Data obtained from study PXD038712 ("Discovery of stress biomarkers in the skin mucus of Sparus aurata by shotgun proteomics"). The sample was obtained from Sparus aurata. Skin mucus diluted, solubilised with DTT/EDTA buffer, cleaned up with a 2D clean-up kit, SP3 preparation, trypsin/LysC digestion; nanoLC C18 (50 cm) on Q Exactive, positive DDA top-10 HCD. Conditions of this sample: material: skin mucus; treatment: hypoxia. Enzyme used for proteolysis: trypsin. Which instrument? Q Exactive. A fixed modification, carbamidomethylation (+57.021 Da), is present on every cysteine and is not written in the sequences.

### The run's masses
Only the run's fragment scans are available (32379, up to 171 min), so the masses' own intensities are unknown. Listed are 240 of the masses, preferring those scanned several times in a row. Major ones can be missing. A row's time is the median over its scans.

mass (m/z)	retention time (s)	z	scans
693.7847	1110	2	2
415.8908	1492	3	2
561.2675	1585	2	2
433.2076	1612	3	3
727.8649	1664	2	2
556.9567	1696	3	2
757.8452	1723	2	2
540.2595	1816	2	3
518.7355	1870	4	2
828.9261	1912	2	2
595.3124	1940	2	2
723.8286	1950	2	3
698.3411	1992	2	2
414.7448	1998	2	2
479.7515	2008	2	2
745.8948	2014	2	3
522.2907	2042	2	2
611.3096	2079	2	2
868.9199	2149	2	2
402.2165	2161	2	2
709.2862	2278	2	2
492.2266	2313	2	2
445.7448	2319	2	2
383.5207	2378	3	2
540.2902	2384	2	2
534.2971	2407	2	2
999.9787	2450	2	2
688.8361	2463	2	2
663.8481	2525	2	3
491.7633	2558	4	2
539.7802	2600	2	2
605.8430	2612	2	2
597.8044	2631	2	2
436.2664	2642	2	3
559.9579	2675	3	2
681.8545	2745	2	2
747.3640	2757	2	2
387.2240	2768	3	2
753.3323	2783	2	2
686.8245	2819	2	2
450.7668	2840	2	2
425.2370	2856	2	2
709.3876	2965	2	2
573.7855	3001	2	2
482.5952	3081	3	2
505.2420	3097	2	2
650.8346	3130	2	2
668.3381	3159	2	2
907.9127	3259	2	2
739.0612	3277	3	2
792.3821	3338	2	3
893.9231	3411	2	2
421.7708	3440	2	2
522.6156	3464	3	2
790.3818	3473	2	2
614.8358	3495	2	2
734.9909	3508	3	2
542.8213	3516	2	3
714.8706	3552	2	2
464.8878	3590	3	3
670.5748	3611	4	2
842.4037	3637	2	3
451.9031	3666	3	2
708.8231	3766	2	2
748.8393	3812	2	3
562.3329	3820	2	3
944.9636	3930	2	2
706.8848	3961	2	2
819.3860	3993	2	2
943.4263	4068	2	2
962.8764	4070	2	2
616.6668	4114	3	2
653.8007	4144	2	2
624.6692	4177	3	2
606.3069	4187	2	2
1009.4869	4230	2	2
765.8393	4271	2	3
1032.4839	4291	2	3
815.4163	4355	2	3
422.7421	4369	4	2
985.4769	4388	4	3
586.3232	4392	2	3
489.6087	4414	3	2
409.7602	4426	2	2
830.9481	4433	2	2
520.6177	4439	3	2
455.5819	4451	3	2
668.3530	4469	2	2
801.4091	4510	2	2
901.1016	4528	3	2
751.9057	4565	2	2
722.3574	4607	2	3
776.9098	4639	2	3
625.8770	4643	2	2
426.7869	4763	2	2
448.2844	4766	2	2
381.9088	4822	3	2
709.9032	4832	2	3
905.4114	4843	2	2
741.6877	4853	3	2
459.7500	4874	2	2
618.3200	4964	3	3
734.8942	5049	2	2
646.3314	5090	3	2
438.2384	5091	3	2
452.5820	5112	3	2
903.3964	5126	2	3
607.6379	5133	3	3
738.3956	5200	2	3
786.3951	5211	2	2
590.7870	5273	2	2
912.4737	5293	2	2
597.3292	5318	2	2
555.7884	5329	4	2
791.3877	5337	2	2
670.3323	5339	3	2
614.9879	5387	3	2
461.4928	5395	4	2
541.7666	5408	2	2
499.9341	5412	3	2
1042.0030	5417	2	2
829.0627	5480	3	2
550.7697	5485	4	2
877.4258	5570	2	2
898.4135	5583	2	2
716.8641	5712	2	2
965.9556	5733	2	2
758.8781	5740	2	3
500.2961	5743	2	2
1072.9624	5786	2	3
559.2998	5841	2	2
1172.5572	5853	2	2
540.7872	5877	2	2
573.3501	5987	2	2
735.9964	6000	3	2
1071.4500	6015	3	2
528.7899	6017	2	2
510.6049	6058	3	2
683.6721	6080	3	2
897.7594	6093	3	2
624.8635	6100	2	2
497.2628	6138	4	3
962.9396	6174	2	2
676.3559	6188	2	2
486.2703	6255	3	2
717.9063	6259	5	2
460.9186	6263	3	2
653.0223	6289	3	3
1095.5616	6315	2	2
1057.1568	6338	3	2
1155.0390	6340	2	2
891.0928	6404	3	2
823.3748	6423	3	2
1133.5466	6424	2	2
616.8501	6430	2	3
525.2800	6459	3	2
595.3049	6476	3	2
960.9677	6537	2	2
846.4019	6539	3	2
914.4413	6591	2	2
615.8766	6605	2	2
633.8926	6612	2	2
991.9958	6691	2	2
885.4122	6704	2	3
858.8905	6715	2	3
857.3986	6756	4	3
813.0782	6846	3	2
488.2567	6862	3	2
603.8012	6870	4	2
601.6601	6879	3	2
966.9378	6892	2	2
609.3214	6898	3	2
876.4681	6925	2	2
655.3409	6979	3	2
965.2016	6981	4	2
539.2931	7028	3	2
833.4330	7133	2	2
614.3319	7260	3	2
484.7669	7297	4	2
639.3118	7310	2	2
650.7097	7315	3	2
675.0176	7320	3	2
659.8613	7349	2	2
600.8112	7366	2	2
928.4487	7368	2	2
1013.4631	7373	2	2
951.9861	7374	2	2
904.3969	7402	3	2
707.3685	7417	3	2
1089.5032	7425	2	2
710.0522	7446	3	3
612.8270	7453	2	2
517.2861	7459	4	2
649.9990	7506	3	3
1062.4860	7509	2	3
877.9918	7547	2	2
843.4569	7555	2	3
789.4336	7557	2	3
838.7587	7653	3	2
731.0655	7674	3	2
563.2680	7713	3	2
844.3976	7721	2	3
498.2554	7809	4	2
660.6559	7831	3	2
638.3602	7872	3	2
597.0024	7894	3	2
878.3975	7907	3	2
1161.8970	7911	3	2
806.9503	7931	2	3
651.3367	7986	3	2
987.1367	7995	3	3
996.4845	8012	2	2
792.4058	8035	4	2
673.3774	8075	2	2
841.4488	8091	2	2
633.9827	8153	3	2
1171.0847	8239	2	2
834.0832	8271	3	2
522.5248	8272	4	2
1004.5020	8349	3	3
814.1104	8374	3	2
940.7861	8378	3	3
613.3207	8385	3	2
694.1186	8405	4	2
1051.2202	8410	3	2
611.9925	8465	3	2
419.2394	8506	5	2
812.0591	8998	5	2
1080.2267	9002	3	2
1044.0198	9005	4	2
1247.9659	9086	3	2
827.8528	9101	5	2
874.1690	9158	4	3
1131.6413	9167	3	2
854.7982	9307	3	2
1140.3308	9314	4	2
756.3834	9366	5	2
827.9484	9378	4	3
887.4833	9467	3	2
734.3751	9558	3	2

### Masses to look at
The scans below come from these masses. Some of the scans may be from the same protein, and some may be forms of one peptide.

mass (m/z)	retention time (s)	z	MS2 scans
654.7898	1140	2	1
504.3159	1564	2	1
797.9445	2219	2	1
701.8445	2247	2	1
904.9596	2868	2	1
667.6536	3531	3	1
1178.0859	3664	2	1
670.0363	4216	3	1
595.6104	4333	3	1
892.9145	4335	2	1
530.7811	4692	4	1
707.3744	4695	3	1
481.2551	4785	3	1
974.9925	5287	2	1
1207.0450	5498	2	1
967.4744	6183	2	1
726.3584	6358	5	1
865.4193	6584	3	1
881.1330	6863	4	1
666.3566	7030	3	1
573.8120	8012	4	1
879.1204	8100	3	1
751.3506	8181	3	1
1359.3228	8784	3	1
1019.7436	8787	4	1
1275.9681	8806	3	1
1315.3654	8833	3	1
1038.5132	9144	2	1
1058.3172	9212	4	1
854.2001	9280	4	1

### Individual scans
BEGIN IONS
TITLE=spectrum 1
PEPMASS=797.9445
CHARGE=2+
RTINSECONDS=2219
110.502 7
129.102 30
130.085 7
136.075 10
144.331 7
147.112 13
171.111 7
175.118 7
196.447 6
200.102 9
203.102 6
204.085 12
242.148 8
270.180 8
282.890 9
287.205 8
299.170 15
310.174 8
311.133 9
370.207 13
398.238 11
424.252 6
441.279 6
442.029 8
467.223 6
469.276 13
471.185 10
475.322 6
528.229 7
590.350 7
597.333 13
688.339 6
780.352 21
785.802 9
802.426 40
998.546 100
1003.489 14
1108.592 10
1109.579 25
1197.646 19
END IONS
Peptide candidates: {"VGLQAQPVPDDTVKK": 0.99}
Source protein: Ankyrin 3 (ANK3, A0A671XW42)
Fragment matches:
129.102 a(2)
130.085 y(1)-NH3
147.112 y(1)
171.111 internal GL
200.102 internal QA
242.148 internal LQ
270.180 b(3)
299.170 internal GLQ
370.207 internal GLQA
398.238 b(4)
441.279 a(5)
469.276 b(5)
475.322 y(4)
528.229 internal PDDTV
590.350 y(5)
597.333 b(6)
802.426 y(7)
998.546 y(9)
1108.592 y(10)-H2O
1109.579 y(10)-NH3
1197.646 y(11)

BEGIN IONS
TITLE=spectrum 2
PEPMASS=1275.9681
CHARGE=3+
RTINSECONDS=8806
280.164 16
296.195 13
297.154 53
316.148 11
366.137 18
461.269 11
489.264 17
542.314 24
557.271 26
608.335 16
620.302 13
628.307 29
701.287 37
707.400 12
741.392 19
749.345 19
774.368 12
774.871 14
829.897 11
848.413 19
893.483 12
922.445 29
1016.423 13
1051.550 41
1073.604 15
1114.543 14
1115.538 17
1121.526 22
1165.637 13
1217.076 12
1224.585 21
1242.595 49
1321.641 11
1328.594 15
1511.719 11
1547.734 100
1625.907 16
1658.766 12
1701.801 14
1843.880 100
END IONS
Peptide candidates: {"IISLDPSDCLQPLSMQALPAQPESLCIVEMGGVEK": 0.90}
Source protein: Splicing factor 3B subunit 3 (SF3B3, A0A671VBP0)
Fragment matches:
296.195 b(3)-H2O
297.154 internal PAQ
316.148 internal SLD
489.264 y(5)
542.314 b(5)
557.271 internal PLSMQ
620.302 y(6)
628.307 internal PLSMQA
701.287 internal PSDCLQ
749.345 y(7)
774.368 y(14)²⁺
774.871 y(14)²⁺ isotope
848.413 y(8)
922.445 y(17)²⁺
1114.543 b(10)
1115.538 b(10) isotope
1121.526 y(10)
1224.585 b(11)-H2O
1242.595 b(11)
1321.641 y(12)
1547.734 y(14)
1658.766 y(15)-NH3
1843.880 y(17)

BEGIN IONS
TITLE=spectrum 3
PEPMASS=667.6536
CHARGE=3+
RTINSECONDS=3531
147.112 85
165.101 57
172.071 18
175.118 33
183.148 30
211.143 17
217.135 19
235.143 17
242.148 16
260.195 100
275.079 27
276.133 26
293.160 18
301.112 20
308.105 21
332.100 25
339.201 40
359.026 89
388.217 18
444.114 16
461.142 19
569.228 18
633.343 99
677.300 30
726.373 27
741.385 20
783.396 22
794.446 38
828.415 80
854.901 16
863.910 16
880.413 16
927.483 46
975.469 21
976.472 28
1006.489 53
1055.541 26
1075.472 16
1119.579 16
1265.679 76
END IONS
Peptide candidates: {"GAFCNGEPLQVSHQTDIK": 0.99}
Source protein: Inositol-1-monophosphatase (IMPA1, A0A671Z4X4)
Fragment matches:
147.112 y(1)
172.071 internal NG
183.148 internal PL-CO
211.143 internal PL
242.148 internal LQ
260.195 y(2)
275.079 internal CN
276.133 b(3)
301.112 internal NGE
308.105 internal FC
332.100 internal CNG
339.201 internal PLQ
461.142 internal CNGE
633.343 y(11)²⁺
726.373 y(13)²⁺
741.385 y(6)
783.396 y(14)²⁺
828.415 y(7)
854.901 y(15)-NH3²⁺
927.483 y(8)
1055.541 y(9)
1265.679 y(11)

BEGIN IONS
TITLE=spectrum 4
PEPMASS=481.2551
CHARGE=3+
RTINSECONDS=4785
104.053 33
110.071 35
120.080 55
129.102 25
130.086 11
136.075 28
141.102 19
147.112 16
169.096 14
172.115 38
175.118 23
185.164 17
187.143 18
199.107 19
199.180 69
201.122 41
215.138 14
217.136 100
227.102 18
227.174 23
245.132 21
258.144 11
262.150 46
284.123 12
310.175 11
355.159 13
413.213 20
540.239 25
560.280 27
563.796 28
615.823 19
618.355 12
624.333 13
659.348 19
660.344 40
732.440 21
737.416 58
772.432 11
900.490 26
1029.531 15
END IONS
Peptide candidates: {"MIAPEGALVFHEK": 0.99}
Source protein: Phosphatidylinositol transfer protein beta isoform (pitpnb, A0A671UGX7)
Fragment matches:
104.053 Imm-M
110.071 Imm-H
120.080 Imm-F
129.102 y(1)-H2O
130.086 y(1)-NH3
141.102 internal AP-CO
147.112 y(1)
169.096 internal AP
199.107 internal PE-CO
217.136 a(2)
227.102 internal PE
245.132 b(2)
258.144 y(2)-H2O
284.123 internal PEG
355.159 internal APEG
413.213 y(3)
560.280 y(4)
563.796 y(10)²⁺
659.348 y(5)
772.432 y(6)
900.490 y(8)
1029.531 b(10)

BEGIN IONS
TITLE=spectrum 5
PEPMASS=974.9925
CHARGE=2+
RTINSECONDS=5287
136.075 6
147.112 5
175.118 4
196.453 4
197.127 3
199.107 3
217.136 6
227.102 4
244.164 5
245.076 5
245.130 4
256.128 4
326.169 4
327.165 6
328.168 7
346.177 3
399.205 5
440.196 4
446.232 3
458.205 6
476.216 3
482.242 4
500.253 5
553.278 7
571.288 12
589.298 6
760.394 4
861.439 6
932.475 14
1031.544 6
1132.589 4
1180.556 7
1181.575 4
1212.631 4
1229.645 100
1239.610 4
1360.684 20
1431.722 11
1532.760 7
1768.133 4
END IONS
Peptide candidates: {"MLTATAMPTVATSVQSPSR": 0.99}
Source protein: Ubiquitin carboxyl-terminal hydrolase 24 (usp24, A0A671UTA1)
Fragment matches:
175.118 y(1)
199.107 internal PT
217.136 a(2)
245.130 b(2)
328.168 b(3)-H2O
346.177 b(3)
399.205 b(4)-H2O
446.232 y(4)
500.253 b(5)-H2O
571.288 b(6)-H2O
589.298 b(6)
760.394 y(7)
861.439 y(8)
932.475 y(9)
1031.544 y(10)
1132.589 y(11)
1229.645 y(12)
1360.684 y(13)
1431.722 y(14)
1532.760 y(15)

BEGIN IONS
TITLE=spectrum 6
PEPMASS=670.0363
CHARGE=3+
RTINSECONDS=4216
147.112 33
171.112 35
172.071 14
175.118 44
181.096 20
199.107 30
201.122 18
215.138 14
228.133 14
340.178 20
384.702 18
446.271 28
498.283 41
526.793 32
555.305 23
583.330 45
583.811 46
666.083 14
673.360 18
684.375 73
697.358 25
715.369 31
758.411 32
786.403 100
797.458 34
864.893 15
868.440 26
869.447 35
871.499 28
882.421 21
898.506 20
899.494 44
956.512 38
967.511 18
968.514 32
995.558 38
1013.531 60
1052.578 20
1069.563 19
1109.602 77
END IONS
Peptide candidates: {"RLEAASSALGGPTLTHAVTR": 0.99}
Source protein: Ubiquitin carboxyl-terminal hydrolase 24 (usp24, A0A671UTA1)
Fragment matches:
171.112 internal LG
175.118 y(1)
181.096 internal PT-H2O
199.107 internal PT
201.122 internal VT
215.138 internal TL
228.133 internal LGG
384.702 b(8)-H2O²⁺
446.271 y(4)
498.283 y(9)²⁺
526.793 y(10)²⁺
555.305 y(11)²⁺
583.330 y(5)
684.375 y(6)
697.358 b(7)-H2O
715.369 b(7)
758.411 a(8)
786.403 b(8)
797.458 y(7)
871.499 a(9)
898.506 y(8)
899.494 b(9)
956.512 b(10)
995.558 y(9)
1013.531 b(11)
1052.578 y(10)
1109.602 y(11)

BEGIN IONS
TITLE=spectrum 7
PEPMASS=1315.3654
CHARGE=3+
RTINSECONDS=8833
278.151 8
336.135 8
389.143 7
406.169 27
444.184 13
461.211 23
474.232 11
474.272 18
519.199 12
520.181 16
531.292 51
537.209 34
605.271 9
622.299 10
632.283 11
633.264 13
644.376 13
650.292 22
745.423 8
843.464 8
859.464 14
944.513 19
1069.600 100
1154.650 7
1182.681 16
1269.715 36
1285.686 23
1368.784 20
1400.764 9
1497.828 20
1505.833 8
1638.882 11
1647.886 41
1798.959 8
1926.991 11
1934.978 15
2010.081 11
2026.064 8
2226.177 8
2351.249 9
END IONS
Peptide candidates: {"NSFGMIPTSPLPIHTPLMPSQSIEVSLPINTIGPVMK": 0.90}
Source protein: AP complex subunit beta (AP2B1, A0A671WDN0)
Fragment matches:
278.151 y(2)
336.135 internal FGM
389.143 b(4)-NH3
406.169 b(4)
474.272 y(4)
519.199 b(5)-H2O
520.181 b(5)-NH3
531.292 y(5)
537.209 b(5)
622.299 a(6)
632.283 b(6)-H2O
633.264 b(6)-NH3
644.376 y(6)
650.292 b(6)
745.423 y(7)
859.464 y(8)
1069.600 y(10)
1182.681 y(11)
1269.715 y(12)
1368.784 y(13)
1497.828 y(14)
1638.882 y(31)-H2O²⁺
1647.886 y(31)²⁺
1934.978 b(18)
2010.081 y(19)
2351.249 y(22)

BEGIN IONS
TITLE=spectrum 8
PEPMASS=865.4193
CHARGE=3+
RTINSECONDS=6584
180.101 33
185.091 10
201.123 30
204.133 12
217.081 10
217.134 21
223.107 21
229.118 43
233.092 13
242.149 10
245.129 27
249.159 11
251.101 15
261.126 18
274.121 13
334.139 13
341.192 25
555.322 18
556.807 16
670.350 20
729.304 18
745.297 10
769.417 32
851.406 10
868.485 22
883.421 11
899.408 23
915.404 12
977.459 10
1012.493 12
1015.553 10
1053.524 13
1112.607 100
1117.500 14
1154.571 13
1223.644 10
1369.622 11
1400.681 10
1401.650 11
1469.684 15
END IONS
Peptide candidates: {"YSTTGISELQNCQPFVVDTLHGK": 0.90}
Source protein: Amidophosphoribosyltransferase (PPAT, A0A671TWE0)
Fragment matches:
201.123 internal IS
204.133 y(2)
217.081 internal SE
217.134 internal PF-CO
223.107 a(2)
233.092 b(2)-H2O
242.149 internal LQ
245.129 internal PF
251.101 b(2)
334.139 b(3)-H2O
341.192 y(3)
555.322 y(5)
556.807 y(10)²⁺
670.350 y(6)
769.417 y(7)
868.485 y(8)
1015.553 y(9)
1112.607 y(10)
1223.644 y(11)-NH3
1400.681 y(12)

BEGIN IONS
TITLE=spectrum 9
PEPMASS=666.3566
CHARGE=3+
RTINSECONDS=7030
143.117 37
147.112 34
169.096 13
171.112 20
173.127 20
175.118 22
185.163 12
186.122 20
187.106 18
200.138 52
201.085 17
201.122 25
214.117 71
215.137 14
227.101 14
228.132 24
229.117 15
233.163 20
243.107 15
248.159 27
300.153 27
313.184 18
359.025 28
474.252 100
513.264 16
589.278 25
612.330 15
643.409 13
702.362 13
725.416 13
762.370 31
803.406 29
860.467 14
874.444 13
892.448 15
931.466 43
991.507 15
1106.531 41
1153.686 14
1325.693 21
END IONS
Peptide candidates: {"VNVAEVLVNQGATIDPETK": 0.99}
Source protein: Ankyrin 3 (ANK3, A0A671XW42)
Fragment matches:
143.117 internal VA-CO
147.112 y(1)
171.112 internal VA
186.122 a(2)
201.085 internal AE
214.117 b(2)
215.137 internal TI
227.101 internal PE
229.117 y(4)-NH3²⁺
243.107 internal NQ
248.159 y(2)
300.153 internal VAE
313.184 b(3)
474.252 y(4)
513.264 b(5)
589.278 y(5)
612.330 b(6)
702.362 y(6)
725.416 b(7)
803.406 y(7)
874.444 y(8)
931.466 y(9)

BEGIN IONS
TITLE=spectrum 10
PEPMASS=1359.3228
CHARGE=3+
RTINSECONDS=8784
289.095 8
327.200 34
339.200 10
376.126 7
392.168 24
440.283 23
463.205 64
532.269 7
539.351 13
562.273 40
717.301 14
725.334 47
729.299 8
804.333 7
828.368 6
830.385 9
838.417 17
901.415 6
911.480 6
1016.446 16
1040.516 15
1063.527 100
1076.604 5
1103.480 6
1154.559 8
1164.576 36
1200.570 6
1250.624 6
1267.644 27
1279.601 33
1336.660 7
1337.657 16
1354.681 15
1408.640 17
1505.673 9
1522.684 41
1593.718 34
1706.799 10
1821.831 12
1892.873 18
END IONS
Peptide candidates: {"NLVLVDEQENLSPIMSCQIADLANEDTPQLYVACGR": 0.99}
Source protein: Splicing factor 3B subunit 3 (SF3B3, A0A671VBP0)
Fragment matches:
289.095 internal CQ
327.200 b(3)
339.200 internal PQL
376.126 internal SCQ
392.168 y(3)
440.283 b(4)
463.205 y(4)
532.269 y(9)²⁺
539.351 b(5)
562.273 y(5)
717.301 internal PIMSCQ
725.334 y(6)
838.417 y(7)
911.480 b(8)
1040.516 b(9)
1063.527 y(9)
1154.559 b(10)
1164.576 y(10)
1250.624 b(11)-NH3
1267.644 b(11)
1279.601 y(11)
1336.660 b(12)-H2O
1337.657 b(12)-NH3
1354.681 b(12)
1408.640 y(12)
1522.684 y(13)
1593.718 y(14)
1706.799 y(15)
1821.831 y(16)
1892.873 y(17)

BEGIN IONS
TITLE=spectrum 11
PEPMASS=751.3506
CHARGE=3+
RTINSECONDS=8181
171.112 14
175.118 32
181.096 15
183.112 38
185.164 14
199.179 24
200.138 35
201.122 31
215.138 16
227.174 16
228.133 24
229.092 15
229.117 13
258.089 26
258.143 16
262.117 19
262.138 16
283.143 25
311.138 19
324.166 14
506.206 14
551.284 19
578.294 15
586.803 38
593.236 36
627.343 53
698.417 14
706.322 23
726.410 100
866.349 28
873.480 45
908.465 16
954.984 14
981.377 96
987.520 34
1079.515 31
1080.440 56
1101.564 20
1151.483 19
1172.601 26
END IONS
Peptide candidates: {"RLVEEVFNNAVDCLSDEDK": 0.90}
Source protein: Exosome RNA helicase MTR4 (MTREX, A0A671V4T6)
Fragment matches:
171.112 internal AV
183.112 internal LS-H2O
201.122 internal LS
229.092 internal NN
229.117 internal VE
262.117 internal FN
262.138 y(2)
506.206 y(4)
551.284 b(9)²⁺
578.294 b(10)-NH3²⁺
586.803 b(10)²⁺
593.236 y(5)
627.343 b(5)
698.417 a(6)
706.322 y(6)
726.410 b(6)
866.349 y(7)
873.480 b(7)
981.377 y(8)
987.520 b(8)
1080.440 y(9)
1101.564 b(9)
1151.483 y(10)
1172.601 b(10)

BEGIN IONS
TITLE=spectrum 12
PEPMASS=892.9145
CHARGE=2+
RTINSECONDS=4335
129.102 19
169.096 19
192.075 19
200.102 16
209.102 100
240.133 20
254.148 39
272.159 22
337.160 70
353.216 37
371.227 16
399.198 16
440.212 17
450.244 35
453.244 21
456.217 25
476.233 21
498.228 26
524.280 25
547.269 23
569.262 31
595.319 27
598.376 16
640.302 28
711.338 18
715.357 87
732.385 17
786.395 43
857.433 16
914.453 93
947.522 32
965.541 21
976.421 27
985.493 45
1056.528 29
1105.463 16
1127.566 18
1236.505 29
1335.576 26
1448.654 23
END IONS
Peptide candidates: {"AHQLVMEGYNWGHDK": 0.99}
Source protein: Serine/threonine-protein phosphatase (LOC115581371, A0A671UL29)
Fragment matches:
129.102 y(1)-H2O
209.102 b(2)
337.160 b(3)
399.198 y(3)
450.244 b(4)
456.217 y(4)
976.421 y(8)
1105.463 y(9)
1236.505 y(10)
1335.576 y(11)
1448.654 y(12)

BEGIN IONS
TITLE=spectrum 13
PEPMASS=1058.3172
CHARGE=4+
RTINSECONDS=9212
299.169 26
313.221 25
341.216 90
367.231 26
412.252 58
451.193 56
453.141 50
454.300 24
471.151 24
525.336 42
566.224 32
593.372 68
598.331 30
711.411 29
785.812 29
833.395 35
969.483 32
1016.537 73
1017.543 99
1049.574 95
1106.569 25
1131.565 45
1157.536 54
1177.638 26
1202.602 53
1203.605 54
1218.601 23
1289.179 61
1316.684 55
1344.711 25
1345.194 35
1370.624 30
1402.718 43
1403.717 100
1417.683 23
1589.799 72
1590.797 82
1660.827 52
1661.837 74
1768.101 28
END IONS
Peptide candidates: {"LNADEIEIASVSALVQPLGVGAEYLNSSLVQPMLDPVIHK": 0.60}
Source protein: Ubiquitin carboxyl-terminal hydrolase 24 (usp24, A0A671UTA1), if the peptide is right
Fragment matches:
299.169 b(3)
593.372 y(5)
969.483 b(9)
1049.574 y(9)
1177.638 y(10)
1289.179 y(24)²⁺

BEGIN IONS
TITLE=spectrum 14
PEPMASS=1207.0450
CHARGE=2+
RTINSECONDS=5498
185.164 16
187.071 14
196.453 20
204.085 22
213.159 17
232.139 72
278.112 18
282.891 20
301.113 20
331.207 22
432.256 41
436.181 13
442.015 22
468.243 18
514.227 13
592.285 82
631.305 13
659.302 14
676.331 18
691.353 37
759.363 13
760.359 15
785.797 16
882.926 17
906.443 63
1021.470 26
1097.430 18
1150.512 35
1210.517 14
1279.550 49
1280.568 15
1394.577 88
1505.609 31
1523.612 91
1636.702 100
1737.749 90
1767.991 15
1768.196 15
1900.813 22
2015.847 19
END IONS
Peptide candidates: {"VLGENYTLEDEEDSQVCTVGR": 0.99}
Source protein: 116 kDa U5 small nuclear ribonucleoprotein component (EFTUD2, A0A671W2B2)
Fragment matches:
185.164 a(2)
187.071 internal GE
213.159 b(2)
232.139 y(2)
278.112 internal NY
301.113 internal GEN
331.207 y(3)
432.256 y(4)
592.285 y(5)
659.302 b(6)-NH3
676.331 b(6)
691.353 y(6)
759.363 b(7)-H2O
906.443 y(8)
1021.470 y(9)
1150.512 y(10)
1279.550 y(11)
1394.577 y(12)
1505.609 y(13)-H2O
1523.612 y(13)
1636.702 y(14)
1737.749 y(15)
1900.813 y(16)

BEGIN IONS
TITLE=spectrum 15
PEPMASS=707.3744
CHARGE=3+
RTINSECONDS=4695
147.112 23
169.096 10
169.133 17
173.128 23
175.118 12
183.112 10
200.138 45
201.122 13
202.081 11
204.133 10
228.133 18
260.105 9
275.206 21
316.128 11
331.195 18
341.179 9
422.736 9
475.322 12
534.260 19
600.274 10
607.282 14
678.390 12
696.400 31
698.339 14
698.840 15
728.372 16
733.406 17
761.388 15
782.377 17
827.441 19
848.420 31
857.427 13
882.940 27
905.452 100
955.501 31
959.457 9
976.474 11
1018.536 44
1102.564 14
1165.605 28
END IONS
Peptide candidates: {"NLKPVGSMQFLGDEETVKK": 0.99}
Source protein: Phosphoglycerate mutase (pgam1b, A0A671TEY4)
Fragment matches:
147.112 y(1)
173.128 internal TV-CO
183.112 internal TV-H2O
200.138 a(2)
201.122 internal TV
228.133 b(2)
260.105 internal MQ
275.206 y(2)
341.179 internal PVGS
475.322 y(4)
600.274 internal PVGSMQ
678.390 b(7)-H2O
696.400 b(7)
733.406 y(6)
827.441 b(8)
882.940 y(16)²⁺
905.452 y(8)
955.501 b(9)
1018.536 y(9)
1102.564 b(10)
1165.605 y(10)

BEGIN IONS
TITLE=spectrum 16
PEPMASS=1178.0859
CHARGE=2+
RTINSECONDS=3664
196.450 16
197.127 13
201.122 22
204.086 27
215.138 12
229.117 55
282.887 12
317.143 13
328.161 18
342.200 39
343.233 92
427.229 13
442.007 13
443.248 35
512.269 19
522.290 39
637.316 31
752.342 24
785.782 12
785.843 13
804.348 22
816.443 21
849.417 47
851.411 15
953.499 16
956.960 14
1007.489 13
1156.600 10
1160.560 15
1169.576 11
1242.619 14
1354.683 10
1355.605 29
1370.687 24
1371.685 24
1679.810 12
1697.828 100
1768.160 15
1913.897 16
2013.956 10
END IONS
Peptide candidates: {"DLLTSQPTEGASTTHGSETVPVK": 0.90}
Source protein: Survival of motor neuron-related-splicing factor 30 (SMNDC1, A0A671UZZ2)
Fragment matches:
197.127 internal VP
201.122 a(2)
215.138 internal LT
229.117 b(2)
317.143 internal TSQ
342.200 b(3)
343.233 y(3)
443.248 b(4)
512.269 b(5)-H2O
816.443 y(8)
849.417 y(17)²⁺
953.499 y(9)
956.960 y(19)²⁺
1007.489 y(20)²⁺
1169.576 prec-NH3²⁺
1242.619 y(12)
1370.687 y(14)
1371.685 y(14) isotope
1679.810 y(17)-H2O
1697.828 y(17)
2013.956 y(20)

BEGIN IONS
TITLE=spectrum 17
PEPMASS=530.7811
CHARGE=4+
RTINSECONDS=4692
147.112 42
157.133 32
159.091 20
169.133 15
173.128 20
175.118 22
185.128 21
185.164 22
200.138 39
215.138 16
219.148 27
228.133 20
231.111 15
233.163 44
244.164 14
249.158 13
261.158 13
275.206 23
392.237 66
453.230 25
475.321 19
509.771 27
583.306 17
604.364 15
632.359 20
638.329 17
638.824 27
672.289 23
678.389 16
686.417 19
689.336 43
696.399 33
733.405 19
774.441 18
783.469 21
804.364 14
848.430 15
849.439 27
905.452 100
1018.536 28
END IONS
Same neutral mass as scan 15, at another charge and at about the same time. Shared peaks include that scan's b(2), b(7), y(1), y(2), y(4), y(6), y(8) and y(9).
Peptide candidates: {"NLKPVGSMQFLGDEETVKK": 0.99}
Source protein: Phosphoglycerate mutase (pgam1b, A0A671TEY4)
Fragment matches:
147.112 y(1)
200.138 a(2)
228.133 b(2)
233.163 internal FL-CO
261.158 internal FL
275.206 y(2)
453.230 y(8)²⁺
475.321 y(4)
509.771 y(9)²⁺
583.306 y(10)²⁺
604.364 y(5)
638.329 y(11)-H2O²⁺
638.824 y(11)-NH3²⁺
678.389 b(7)-H2O
696.399 b(7)
733.405 y(6)
848.430 y(7)
905.452 y(8)
1018.536 y(9)

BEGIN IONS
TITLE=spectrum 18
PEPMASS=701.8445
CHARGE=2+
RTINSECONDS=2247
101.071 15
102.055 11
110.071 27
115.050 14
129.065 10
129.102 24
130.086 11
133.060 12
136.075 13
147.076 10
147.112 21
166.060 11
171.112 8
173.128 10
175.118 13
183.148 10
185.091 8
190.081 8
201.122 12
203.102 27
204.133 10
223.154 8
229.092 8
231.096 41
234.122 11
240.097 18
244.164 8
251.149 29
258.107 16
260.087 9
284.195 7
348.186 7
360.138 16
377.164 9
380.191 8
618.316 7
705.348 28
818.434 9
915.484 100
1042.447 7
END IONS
Peptide candidates: {"TEEQPISSENLR": 0.99}
Source protein: La ribonucleoprotein 4 (LARP4, A0A671YIB1)
Fragment matches:
101.071 Imm-Q
102.055 Imm-E
175.118 y(1)
203.102 a(2)
231.096 b(2)
360.138 b(3)
618.316 y(5)
705.348 y(6)
818.434 y(7)
915.484 y(8)

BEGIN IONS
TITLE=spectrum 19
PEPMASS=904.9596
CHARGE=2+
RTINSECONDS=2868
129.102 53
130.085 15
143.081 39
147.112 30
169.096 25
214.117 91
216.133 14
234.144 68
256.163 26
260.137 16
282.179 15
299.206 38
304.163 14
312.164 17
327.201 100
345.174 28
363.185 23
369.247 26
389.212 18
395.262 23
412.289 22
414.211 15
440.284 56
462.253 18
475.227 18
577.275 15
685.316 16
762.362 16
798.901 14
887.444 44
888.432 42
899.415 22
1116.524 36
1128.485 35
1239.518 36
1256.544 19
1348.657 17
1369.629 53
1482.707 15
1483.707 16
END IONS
Peptide candidates: {"AAALLLQNDHNADVESK": 0.99}
Source protein: Ankyrin 3 (ANK3, A0A671XW42)
Fragment matches:
129.102 y(1)-H2O
130.085 y(1)-NH3
143.081 b(2)
147.112 y(1)
214.117 b(3)
216.133 y(2)-H2O
234.144 y(2)
256.163 internal AAL
299.206 a(4)
327.201 b(4)
345.174 y(3)-H2O
363.185 y(3)
369.247 internal AALL
412.289 a(5)
440.284 b(5)
462.253 y(4)
577.275 y(5)
685.316 y(12)²⁺
762.362 y(7)
899.415 y(8)
1128.485 y(10)
1239.518 y(11)-NH3
1256.544 y(11)
1369.629 y(12)
1482.707 y(13)
1483.707 y(13) isotope

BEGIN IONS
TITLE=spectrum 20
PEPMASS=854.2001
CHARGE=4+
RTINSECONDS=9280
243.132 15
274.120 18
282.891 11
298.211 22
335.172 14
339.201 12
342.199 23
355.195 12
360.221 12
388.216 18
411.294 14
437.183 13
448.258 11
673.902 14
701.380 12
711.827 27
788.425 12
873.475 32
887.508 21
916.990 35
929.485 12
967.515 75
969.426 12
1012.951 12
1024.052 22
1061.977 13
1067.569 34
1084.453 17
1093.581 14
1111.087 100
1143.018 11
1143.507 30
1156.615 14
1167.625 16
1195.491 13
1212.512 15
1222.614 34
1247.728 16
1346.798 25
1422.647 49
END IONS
Peptide candidates: {"ILALILLAHSSDVLENAFAPLQDDQYDLGMK": 0.90}
Source protein: Golgi phosphoprotein 3 (LOC115592890, A0A671UP43)
Fragment matches:
298.211 b(3)
335.172 y(3)
339.201 internal PLQ
342.199 internal VLE
411.294 b(4)
448.258 y(4)
673.902 b(13)²⁺
711.827 y(12)²⁺
887.508 b(17)²⁺
969.426 y(8)
1084.453 y(9)
1195.491 y(10)-NH3
1212.512 y(10)
1247.728 b(12)
1346.798 b(13)
1422.647 y(12)

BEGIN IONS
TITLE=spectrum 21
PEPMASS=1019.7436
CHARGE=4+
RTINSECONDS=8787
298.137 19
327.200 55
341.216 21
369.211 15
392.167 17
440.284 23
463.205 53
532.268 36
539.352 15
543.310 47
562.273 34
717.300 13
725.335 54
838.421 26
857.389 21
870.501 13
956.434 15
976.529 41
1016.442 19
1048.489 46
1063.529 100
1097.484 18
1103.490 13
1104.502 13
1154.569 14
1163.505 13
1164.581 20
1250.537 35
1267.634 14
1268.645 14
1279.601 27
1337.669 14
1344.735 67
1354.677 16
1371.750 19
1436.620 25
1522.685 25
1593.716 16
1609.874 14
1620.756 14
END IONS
Same neutral mass as scan 10, at another charge and at about the same time. Recurring here: that scan's y(6), y(7), y(9), y(9)²⁺, y(10), y(11), y(13) and y(14).
Peptide candidates: {"NLVLVDEQENLSPIMSCQIADLANEDTPQLYVACGR": 0.90}
Source protein: Splicing factor 3B subunit 3 (SF3B3, A0A671VBP0)
Fragment matches:
327.200 b(3)
392.167 y(3)
440.284 b(4)
463.205 y(4)
532.268 y(9)²⁺
539.352 b(5)
562.273 y(5)
717.300 internal PIMSCQ
725.335 y(6)
838.421 y(7)
1063.529 y(9)
1154.569 b(10)
1164.581 y(10)
1267.634 b(11)
1268.645 b(11) isotope
1279.601 y(11)
1354.677 b(12)
1522.685 y(13)
1593.716 y(14)

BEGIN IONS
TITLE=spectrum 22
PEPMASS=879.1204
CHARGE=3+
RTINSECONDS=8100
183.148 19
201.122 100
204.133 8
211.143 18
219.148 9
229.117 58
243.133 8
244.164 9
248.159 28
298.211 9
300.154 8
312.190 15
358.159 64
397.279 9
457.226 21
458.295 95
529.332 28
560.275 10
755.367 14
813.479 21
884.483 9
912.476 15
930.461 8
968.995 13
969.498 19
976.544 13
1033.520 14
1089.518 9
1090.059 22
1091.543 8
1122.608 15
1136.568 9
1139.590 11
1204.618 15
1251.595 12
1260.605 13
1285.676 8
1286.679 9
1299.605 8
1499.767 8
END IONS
Peptide candidates: {"DIEVLEGRPIYVDCYGNLAPLTK": 0.99}
Source protein: Ankyrin 3 (ANK3, A0A671XW42)
Fragment matches:
183.148 internal PI-CO
201.122 a(2)
211.143 internal PI
229.117 b(2)
243.133 internal IE
248.159 y(2)
300.154 internal LEG
312.190 internal PLT
358.159 b(3)
457.226 b(4)
458.295 y(4)
529.332 y(5)
560.275 y(10)-NH3²⁺
813.479 y(8)
884.483 a(8)
912.476 b(8)
968.995 y(17)²⁺
969.498 y(17)²⁺ isotope
976.544 y(9)
1033.520 y(18)²⁺
1089.518 b(19)²⁺
1090.059 y(19)²⁺
1122.608 b(10)
1136.568 y(10)
1139.590 y(20)²⁺
1251.595 y(11)
1285.676 b(11)
1286.679 b(11) isotope
1499.767 b(13)

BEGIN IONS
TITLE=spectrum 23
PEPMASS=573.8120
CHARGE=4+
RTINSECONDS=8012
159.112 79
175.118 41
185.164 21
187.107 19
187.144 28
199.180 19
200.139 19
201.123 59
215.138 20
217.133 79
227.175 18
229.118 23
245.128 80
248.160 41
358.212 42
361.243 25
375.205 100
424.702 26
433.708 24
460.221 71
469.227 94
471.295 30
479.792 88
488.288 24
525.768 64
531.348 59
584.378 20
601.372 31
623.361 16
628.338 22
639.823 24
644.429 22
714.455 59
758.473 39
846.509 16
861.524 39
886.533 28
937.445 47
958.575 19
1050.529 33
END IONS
Peptide candidates: {"EGHRDVATALLDQGANLGIITK": 0.90}
Source protein: Ankyrin 3 (ANK3, A0A671XW42)
Fragment matches:
248.160 y(2)
361.243 y(3)
424.702 b(8)-H2O²⁺
433.708 b(8)²⁺
460.221 b(9)-H2O²⁺
469.227 b(9)²⁺
525.768 b(10)²⁺
531.348 y(5)
639.823 b(12)²⁺
644.429 y(6)
758.473 y(7)
886.533 y(9)
937.445 b(9)
1050.529 b(10)

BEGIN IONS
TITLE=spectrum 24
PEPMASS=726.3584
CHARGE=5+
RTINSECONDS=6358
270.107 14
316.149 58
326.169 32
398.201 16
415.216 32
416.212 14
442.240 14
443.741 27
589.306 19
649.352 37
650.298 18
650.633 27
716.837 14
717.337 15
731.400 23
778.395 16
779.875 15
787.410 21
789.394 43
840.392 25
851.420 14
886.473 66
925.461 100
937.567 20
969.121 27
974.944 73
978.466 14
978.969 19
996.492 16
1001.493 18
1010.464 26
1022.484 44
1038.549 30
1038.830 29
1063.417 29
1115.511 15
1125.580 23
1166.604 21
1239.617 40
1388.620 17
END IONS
Peptide candidates: {"SVEVVPIDIANKDEVAPGDYKEEEDPSLFHSAK": 0.90}
Source protein: Phosphatidylinositol transfer protein beta isoform (pitpnb, A0A671UGX7)
Fragment matches:
270.107 internal PGD
316.149 b(3)
326.169 internal PID
415.216 b(4)
442.240 y(4)
443.741 y(8)²⁺
589.306 y(5)
650.298 y(17)³⁺
650.633 y(17)³⁺ isotope
840.392 y(14)²⁺
886.473 y(8)
974.944 y(17)²⁺
1001.493 y(9)
1010.464 y(18)²⁺
1038.830 y(28)³⁺
1115.511 y(20)-H2O²⁺
1388.620 y(12)

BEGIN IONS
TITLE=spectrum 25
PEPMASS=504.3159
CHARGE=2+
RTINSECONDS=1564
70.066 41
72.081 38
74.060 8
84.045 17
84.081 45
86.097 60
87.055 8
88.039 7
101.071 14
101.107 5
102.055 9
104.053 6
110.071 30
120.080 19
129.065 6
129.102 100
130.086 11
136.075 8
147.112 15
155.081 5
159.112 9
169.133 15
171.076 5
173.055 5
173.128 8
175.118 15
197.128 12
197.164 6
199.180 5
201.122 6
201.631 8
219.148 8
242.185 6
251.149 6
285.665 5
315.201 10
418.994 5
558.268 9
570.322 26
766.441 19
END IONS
Peptide candidates: {"KIPVPSAPAK": 0.90}
Source protein: Microtubule-associated protein RP/EB family member 1 (MAPRE2, A0A671UPX8)
Fragment matches:
70.066 Imm-P
72.081 Imm-V
84.081 Imm-K-NH3
86.097 Imm-L/I
101.107 a(1)
129.102 y(1)-H2O
130.086 y(1)-NH3
147.112 y(1)
201.122 y(2)-NH3
242.185 b(2)
285.665 y(6)²⁺
315.201 y(3)
570.322 y(6)
766.441 y(8)

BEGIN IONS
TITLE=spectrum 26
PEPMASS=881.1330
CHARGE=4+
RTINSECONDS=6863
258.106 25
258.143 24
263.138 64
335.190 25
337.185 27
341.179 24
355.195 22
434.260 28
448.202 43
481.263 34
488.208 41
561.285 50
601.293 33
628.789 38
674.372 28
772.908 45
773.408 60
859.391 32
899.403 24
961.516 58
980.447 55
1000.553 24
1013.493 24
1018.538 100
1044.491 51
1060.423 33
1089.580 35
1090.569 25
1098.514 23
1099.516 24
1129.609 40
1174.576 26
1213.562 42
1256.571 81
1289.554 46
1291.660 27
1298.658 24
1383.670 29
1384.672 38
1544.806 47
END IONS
Peptide candidates: {"IEHTYTGGLDSDLGEAMAECDPDGPLMCHTTK": 0.60}
Source protein: 116 kDa U5 small nuclear ribonucleoprotein component (EFTUD2, A0A671W2B2), if the peptide is right
Fragment matches:
628.789 y(11)²⁺
859.391 b(8)
1044.491 y(9)
1060.423 y(19)²⁺
1256.571 y(11)
1289.554 b(12)

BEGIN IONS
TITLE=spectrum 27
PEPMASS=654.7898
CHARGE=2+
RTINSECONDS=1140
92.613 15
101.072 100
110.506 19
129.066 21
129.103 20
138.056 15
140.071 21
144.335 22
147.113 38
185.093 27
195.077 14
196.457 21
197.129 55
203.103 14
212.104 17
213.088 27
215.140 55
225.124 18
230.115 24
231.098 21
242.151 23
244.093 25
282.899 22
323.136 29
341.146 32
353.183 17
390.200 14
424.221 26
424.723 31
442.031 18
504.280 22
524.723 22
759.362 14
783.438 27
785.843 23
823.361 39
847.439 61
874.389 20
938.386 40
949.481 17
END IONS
Peptide candidates: {"ELQDGTQM[Oxidation]NEK": 0.90}
Source protein: Cullin-2 (CUL2, A0A671YU05)
Fragment matches:
101.072 Imm-Q
129.103 y(1)-H2O
147.113 y(1)
215.140 a(2)
225.124 b(2)-H2O
353.183 b(3)-H2O
390.200 y(3)
524.723 y(9)-H2O²⁺
759.362 y(7)-CH4SO
823.361 y(7)
874.389 y(8)-CH4SO
938.386 y(8)

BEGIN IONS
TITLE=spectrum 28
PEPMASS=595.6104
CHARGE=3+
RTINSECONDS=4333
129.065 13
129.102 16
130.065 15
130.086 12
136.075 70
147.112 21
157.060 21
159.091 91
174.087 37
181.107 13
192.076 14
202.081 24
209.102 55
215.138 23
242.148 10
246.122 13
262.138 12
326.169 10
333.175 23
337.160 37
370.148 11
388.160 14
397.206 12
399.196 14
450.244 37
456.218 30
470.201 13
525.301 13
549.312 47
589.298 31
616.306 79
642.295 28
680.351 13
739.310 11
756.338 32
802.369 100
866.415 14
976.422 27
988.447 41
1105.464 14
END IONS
Same neutral mass as scan 12, at another charge and at about the same time. Shared peaks include that scan's b(2), b(3), b(4), y(3), y(4), y(8) and y(9).
Peptide candidates: {"AHQLVMEGYNWGHDK": 0.99}
Source protein: Serine/threonine-protein phosphatase (LOC115581371, A0A671UL29)
Fragment matches:
129.102 y(1)-H2O
130.086 y(1)-NH3
136.075 Imm-Y
147.112 y(1)
159.091 Imm-W
181.107 a(2)
209.102 b(2)
242.148 internal QL
262.138 y(2)
337.160 b(3)
399.196 y(3)
450.244 b(4)
456.218 y(4)
549.312 b(5)
642.295 y(5)
680.351 b(6)
739.310 y(6)-NH3
756.338 y(6)
866.415 b(8)
976.422 y(8)
1105.464 y(9)
Apparently also in the isolation window: NSWGEPWGEK, charge 2, m/z 595.27; its peaks: b(2) 202.081, y(3) 333.175, b(3) 388.160, y(5) 616.306, y(7) 802.369, y(8) 988.447

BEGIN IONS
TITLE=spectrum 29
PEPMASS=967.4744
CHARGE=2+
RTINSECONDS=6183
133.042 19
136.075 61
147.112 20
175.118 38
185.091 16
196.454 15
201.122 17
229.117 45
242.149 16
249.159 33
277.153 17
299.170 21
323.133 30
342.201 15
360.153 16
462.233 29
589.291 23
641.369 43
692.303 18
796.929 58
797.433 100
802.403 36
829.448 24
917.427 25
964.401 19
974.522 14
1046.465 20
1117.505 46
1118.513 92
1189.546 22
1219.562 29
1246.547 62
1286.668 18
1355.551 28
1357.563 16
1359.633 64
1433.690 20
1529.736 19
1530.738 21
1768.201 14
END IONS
Peptide candidates: {"YLQGILEAEDGGVSPTER": 0.99}
Source protein: PDZ and LIM domain protein 4 (PDLIM4, A0A671X9F8)
Fragment matches:
136.075 Imm-Y
175.118 y(1)
249.159 a(2)
277.153 b(2)
299.170 internal LQG
462.233 b(4)
589.291 y(5)
802.403 y(8)
917.427 y(9)
1046.465 y(10)
1117.505 y(11)
1246.547 y(12)
1359.633 y(13)
1529.736 b(15)
1530.738 b(15) isotope

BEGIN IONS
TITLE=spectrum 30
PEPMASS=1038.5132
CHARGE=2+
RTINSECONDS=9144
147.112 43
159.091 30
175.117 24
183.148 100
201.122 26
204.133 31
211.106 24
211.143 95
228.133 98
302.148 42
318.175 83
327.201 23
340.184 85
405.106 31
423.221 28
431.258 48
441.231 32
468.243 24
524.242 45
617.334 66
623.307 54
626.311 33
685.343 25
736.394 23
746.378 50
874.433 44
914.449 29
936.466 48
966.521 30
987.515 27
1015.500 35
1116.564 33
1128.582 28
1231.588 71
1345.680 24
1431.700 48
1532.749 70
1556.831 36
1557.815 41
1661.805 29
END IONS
Peptide candidates: {"GFPLETSLDEIQEWLNGK": 0.99}
Source protein: Small RNA binding exonuclease protection factor La (SSB, A0A671YSQ5)
Fragment matches:
147.112 y(1)
159.091 Imm-W
183.148 internal PL-CO
201.122 internal SL
204.133 y(2)
211.143 internal PL
228.133 internal LN
302.148 b(3)
318.175 y(3)
340.184 internal PLE
431.258 y(4)
441.231 internal PLET
617.334 y(5)
746.378 y(6)
874.433 y(7)
936.466 y(16)²⁺
987.515 y(8)
1116.564 y(9)
1231.588 y(10)
1431.700 y(12)
1532.749 y(13)

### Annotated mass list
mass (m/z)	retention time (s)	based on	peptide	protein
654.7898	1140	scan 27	ELQDGTQM[Oxidation]NEK	CUL2
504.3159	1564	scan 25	KIPVPSAPAK	MAPRE2
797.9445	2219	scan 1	VGLQAQPVPDDTVKK	ANK3
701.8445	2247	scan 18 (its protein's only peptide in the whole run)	TEEQPISSENLR	LARP4 (rests on one peptide)
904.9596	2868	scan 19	AAALLLQNDHNADVESK	ANK3
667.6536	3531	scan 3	GAFCNGEPLQVSHQTDIK	IMPA1
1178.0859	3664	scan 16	DLLTSQPTEGASTTHGSETVPVK	SMNDC1
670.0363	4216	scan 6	RLEAASSALGGPTLTHAVTR	usp24
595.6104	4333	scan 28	AHQLVMEGYNWGHDK	Serine/threonine-protein phosphatase (A0A671UL29)
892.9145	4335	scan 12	AHQLVMEGYNWGHDK	Serine/threonine-protein phosphatase (A0A671UL29)
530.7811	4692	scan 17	NLKPVGSMQFLGDEETVKK	pgam1b
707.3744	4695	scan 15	NLKPVGSMQFLGDEETVKK	pgam1b
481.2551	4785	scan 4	MIAPEGALVFHEK	pitpnb
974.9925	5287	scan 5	MLTATAMPTVATSVQSPSR	usp24
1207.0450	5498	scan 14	VLGENYTLEDEEDSQVCTVGR	EFTUD2
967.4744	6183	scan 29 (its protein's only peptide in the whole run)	YLQGILEAEDGGVSPTER	PDLIM4 (rests on one peptide)
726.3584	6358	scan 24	SVEVVPIDIANKDEVAPGDYKEEEDPSLFHSAK	pitpnb
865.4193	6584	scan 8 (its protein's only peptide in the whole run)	YSTTGISELQNCQPFVVDTLHGK	PPAT (rests on one peptide)
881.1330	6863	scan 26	IEHTYTGGLDSDLGEAMAECDPDGPLMCHTTK (uncertain)	EFTUD2, if the peptide is right
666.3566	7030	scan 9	VNVAEVLVNQGATIDPETK	ANK3
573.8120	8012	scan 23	EGHRDVATALLDQGANLGIITK	ANK3
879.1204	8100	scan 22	DIEVLEGRPIYVDCYGNLAPLTK	ANK3
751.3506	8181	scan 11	RLVEEVFNNAVDCLSDEDK	MTREX
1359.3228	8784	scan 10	NLVLVDEQENLSPIMSCQIADLANEDTPQLYVACGR	SF3B3
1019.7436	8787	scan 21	NLVLVDEQENLSPIMSCQIADLANEDTPQLYVACGR	SF3B3
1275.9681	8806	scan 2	IISLDPSDCLQPLSMQALPAQPESLCIVEMGGVEK	SF3B3
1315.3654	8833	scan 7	NSFGMIPTSPLPIHTPLMPSQSIEVSLPINTIGPVMK	AP2B1
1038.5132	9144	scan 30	GFPLETSLDEIQEWLNGK	SSB
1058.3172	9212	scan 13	LNADEIEIASVSALVQPLGVGAEYLNSSLVQPMLDPVIHK (uncertain)	usp24, if the peptide is right
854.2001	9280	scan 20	ILALILLAHSSDVLENAFAPLQDDQYDLGMK	Golgi phosphoprotein 3 (A0A671UP43)

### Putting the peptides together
- Scans 1, 9, 19, 22 and 23: 5 peptides of Ankyrin 3 (ANK3, A0A671XW42). These scans cover residues 127-143, 452-473, 620-638, 1070-1084 and 1231-1253 of its 1521 residues.
- Scans 2, 10 and 21: 2 peptides of Splicing factor 3B subunit 3 (SF3B3, A0A671VBP0). These scans cover residues 394-429 and 616-650 of its 1217 residues.
- Scans 4 and 24: 2 peptides of Phosphatidylinositol transfer protein beta isoform (pitpnb, A0A671UGX7). These scans cover residues 65-77 and 131-163 of its 265 residues.
- Scans 5 and 6: 2 peptides of Ubiquitin carboxyl-terminal hydrolase 24 (usp24, A0A671UTA1). These scans cover residues 878-897 and 901-919 of its 2616 residues. Scan 13 may belong here too.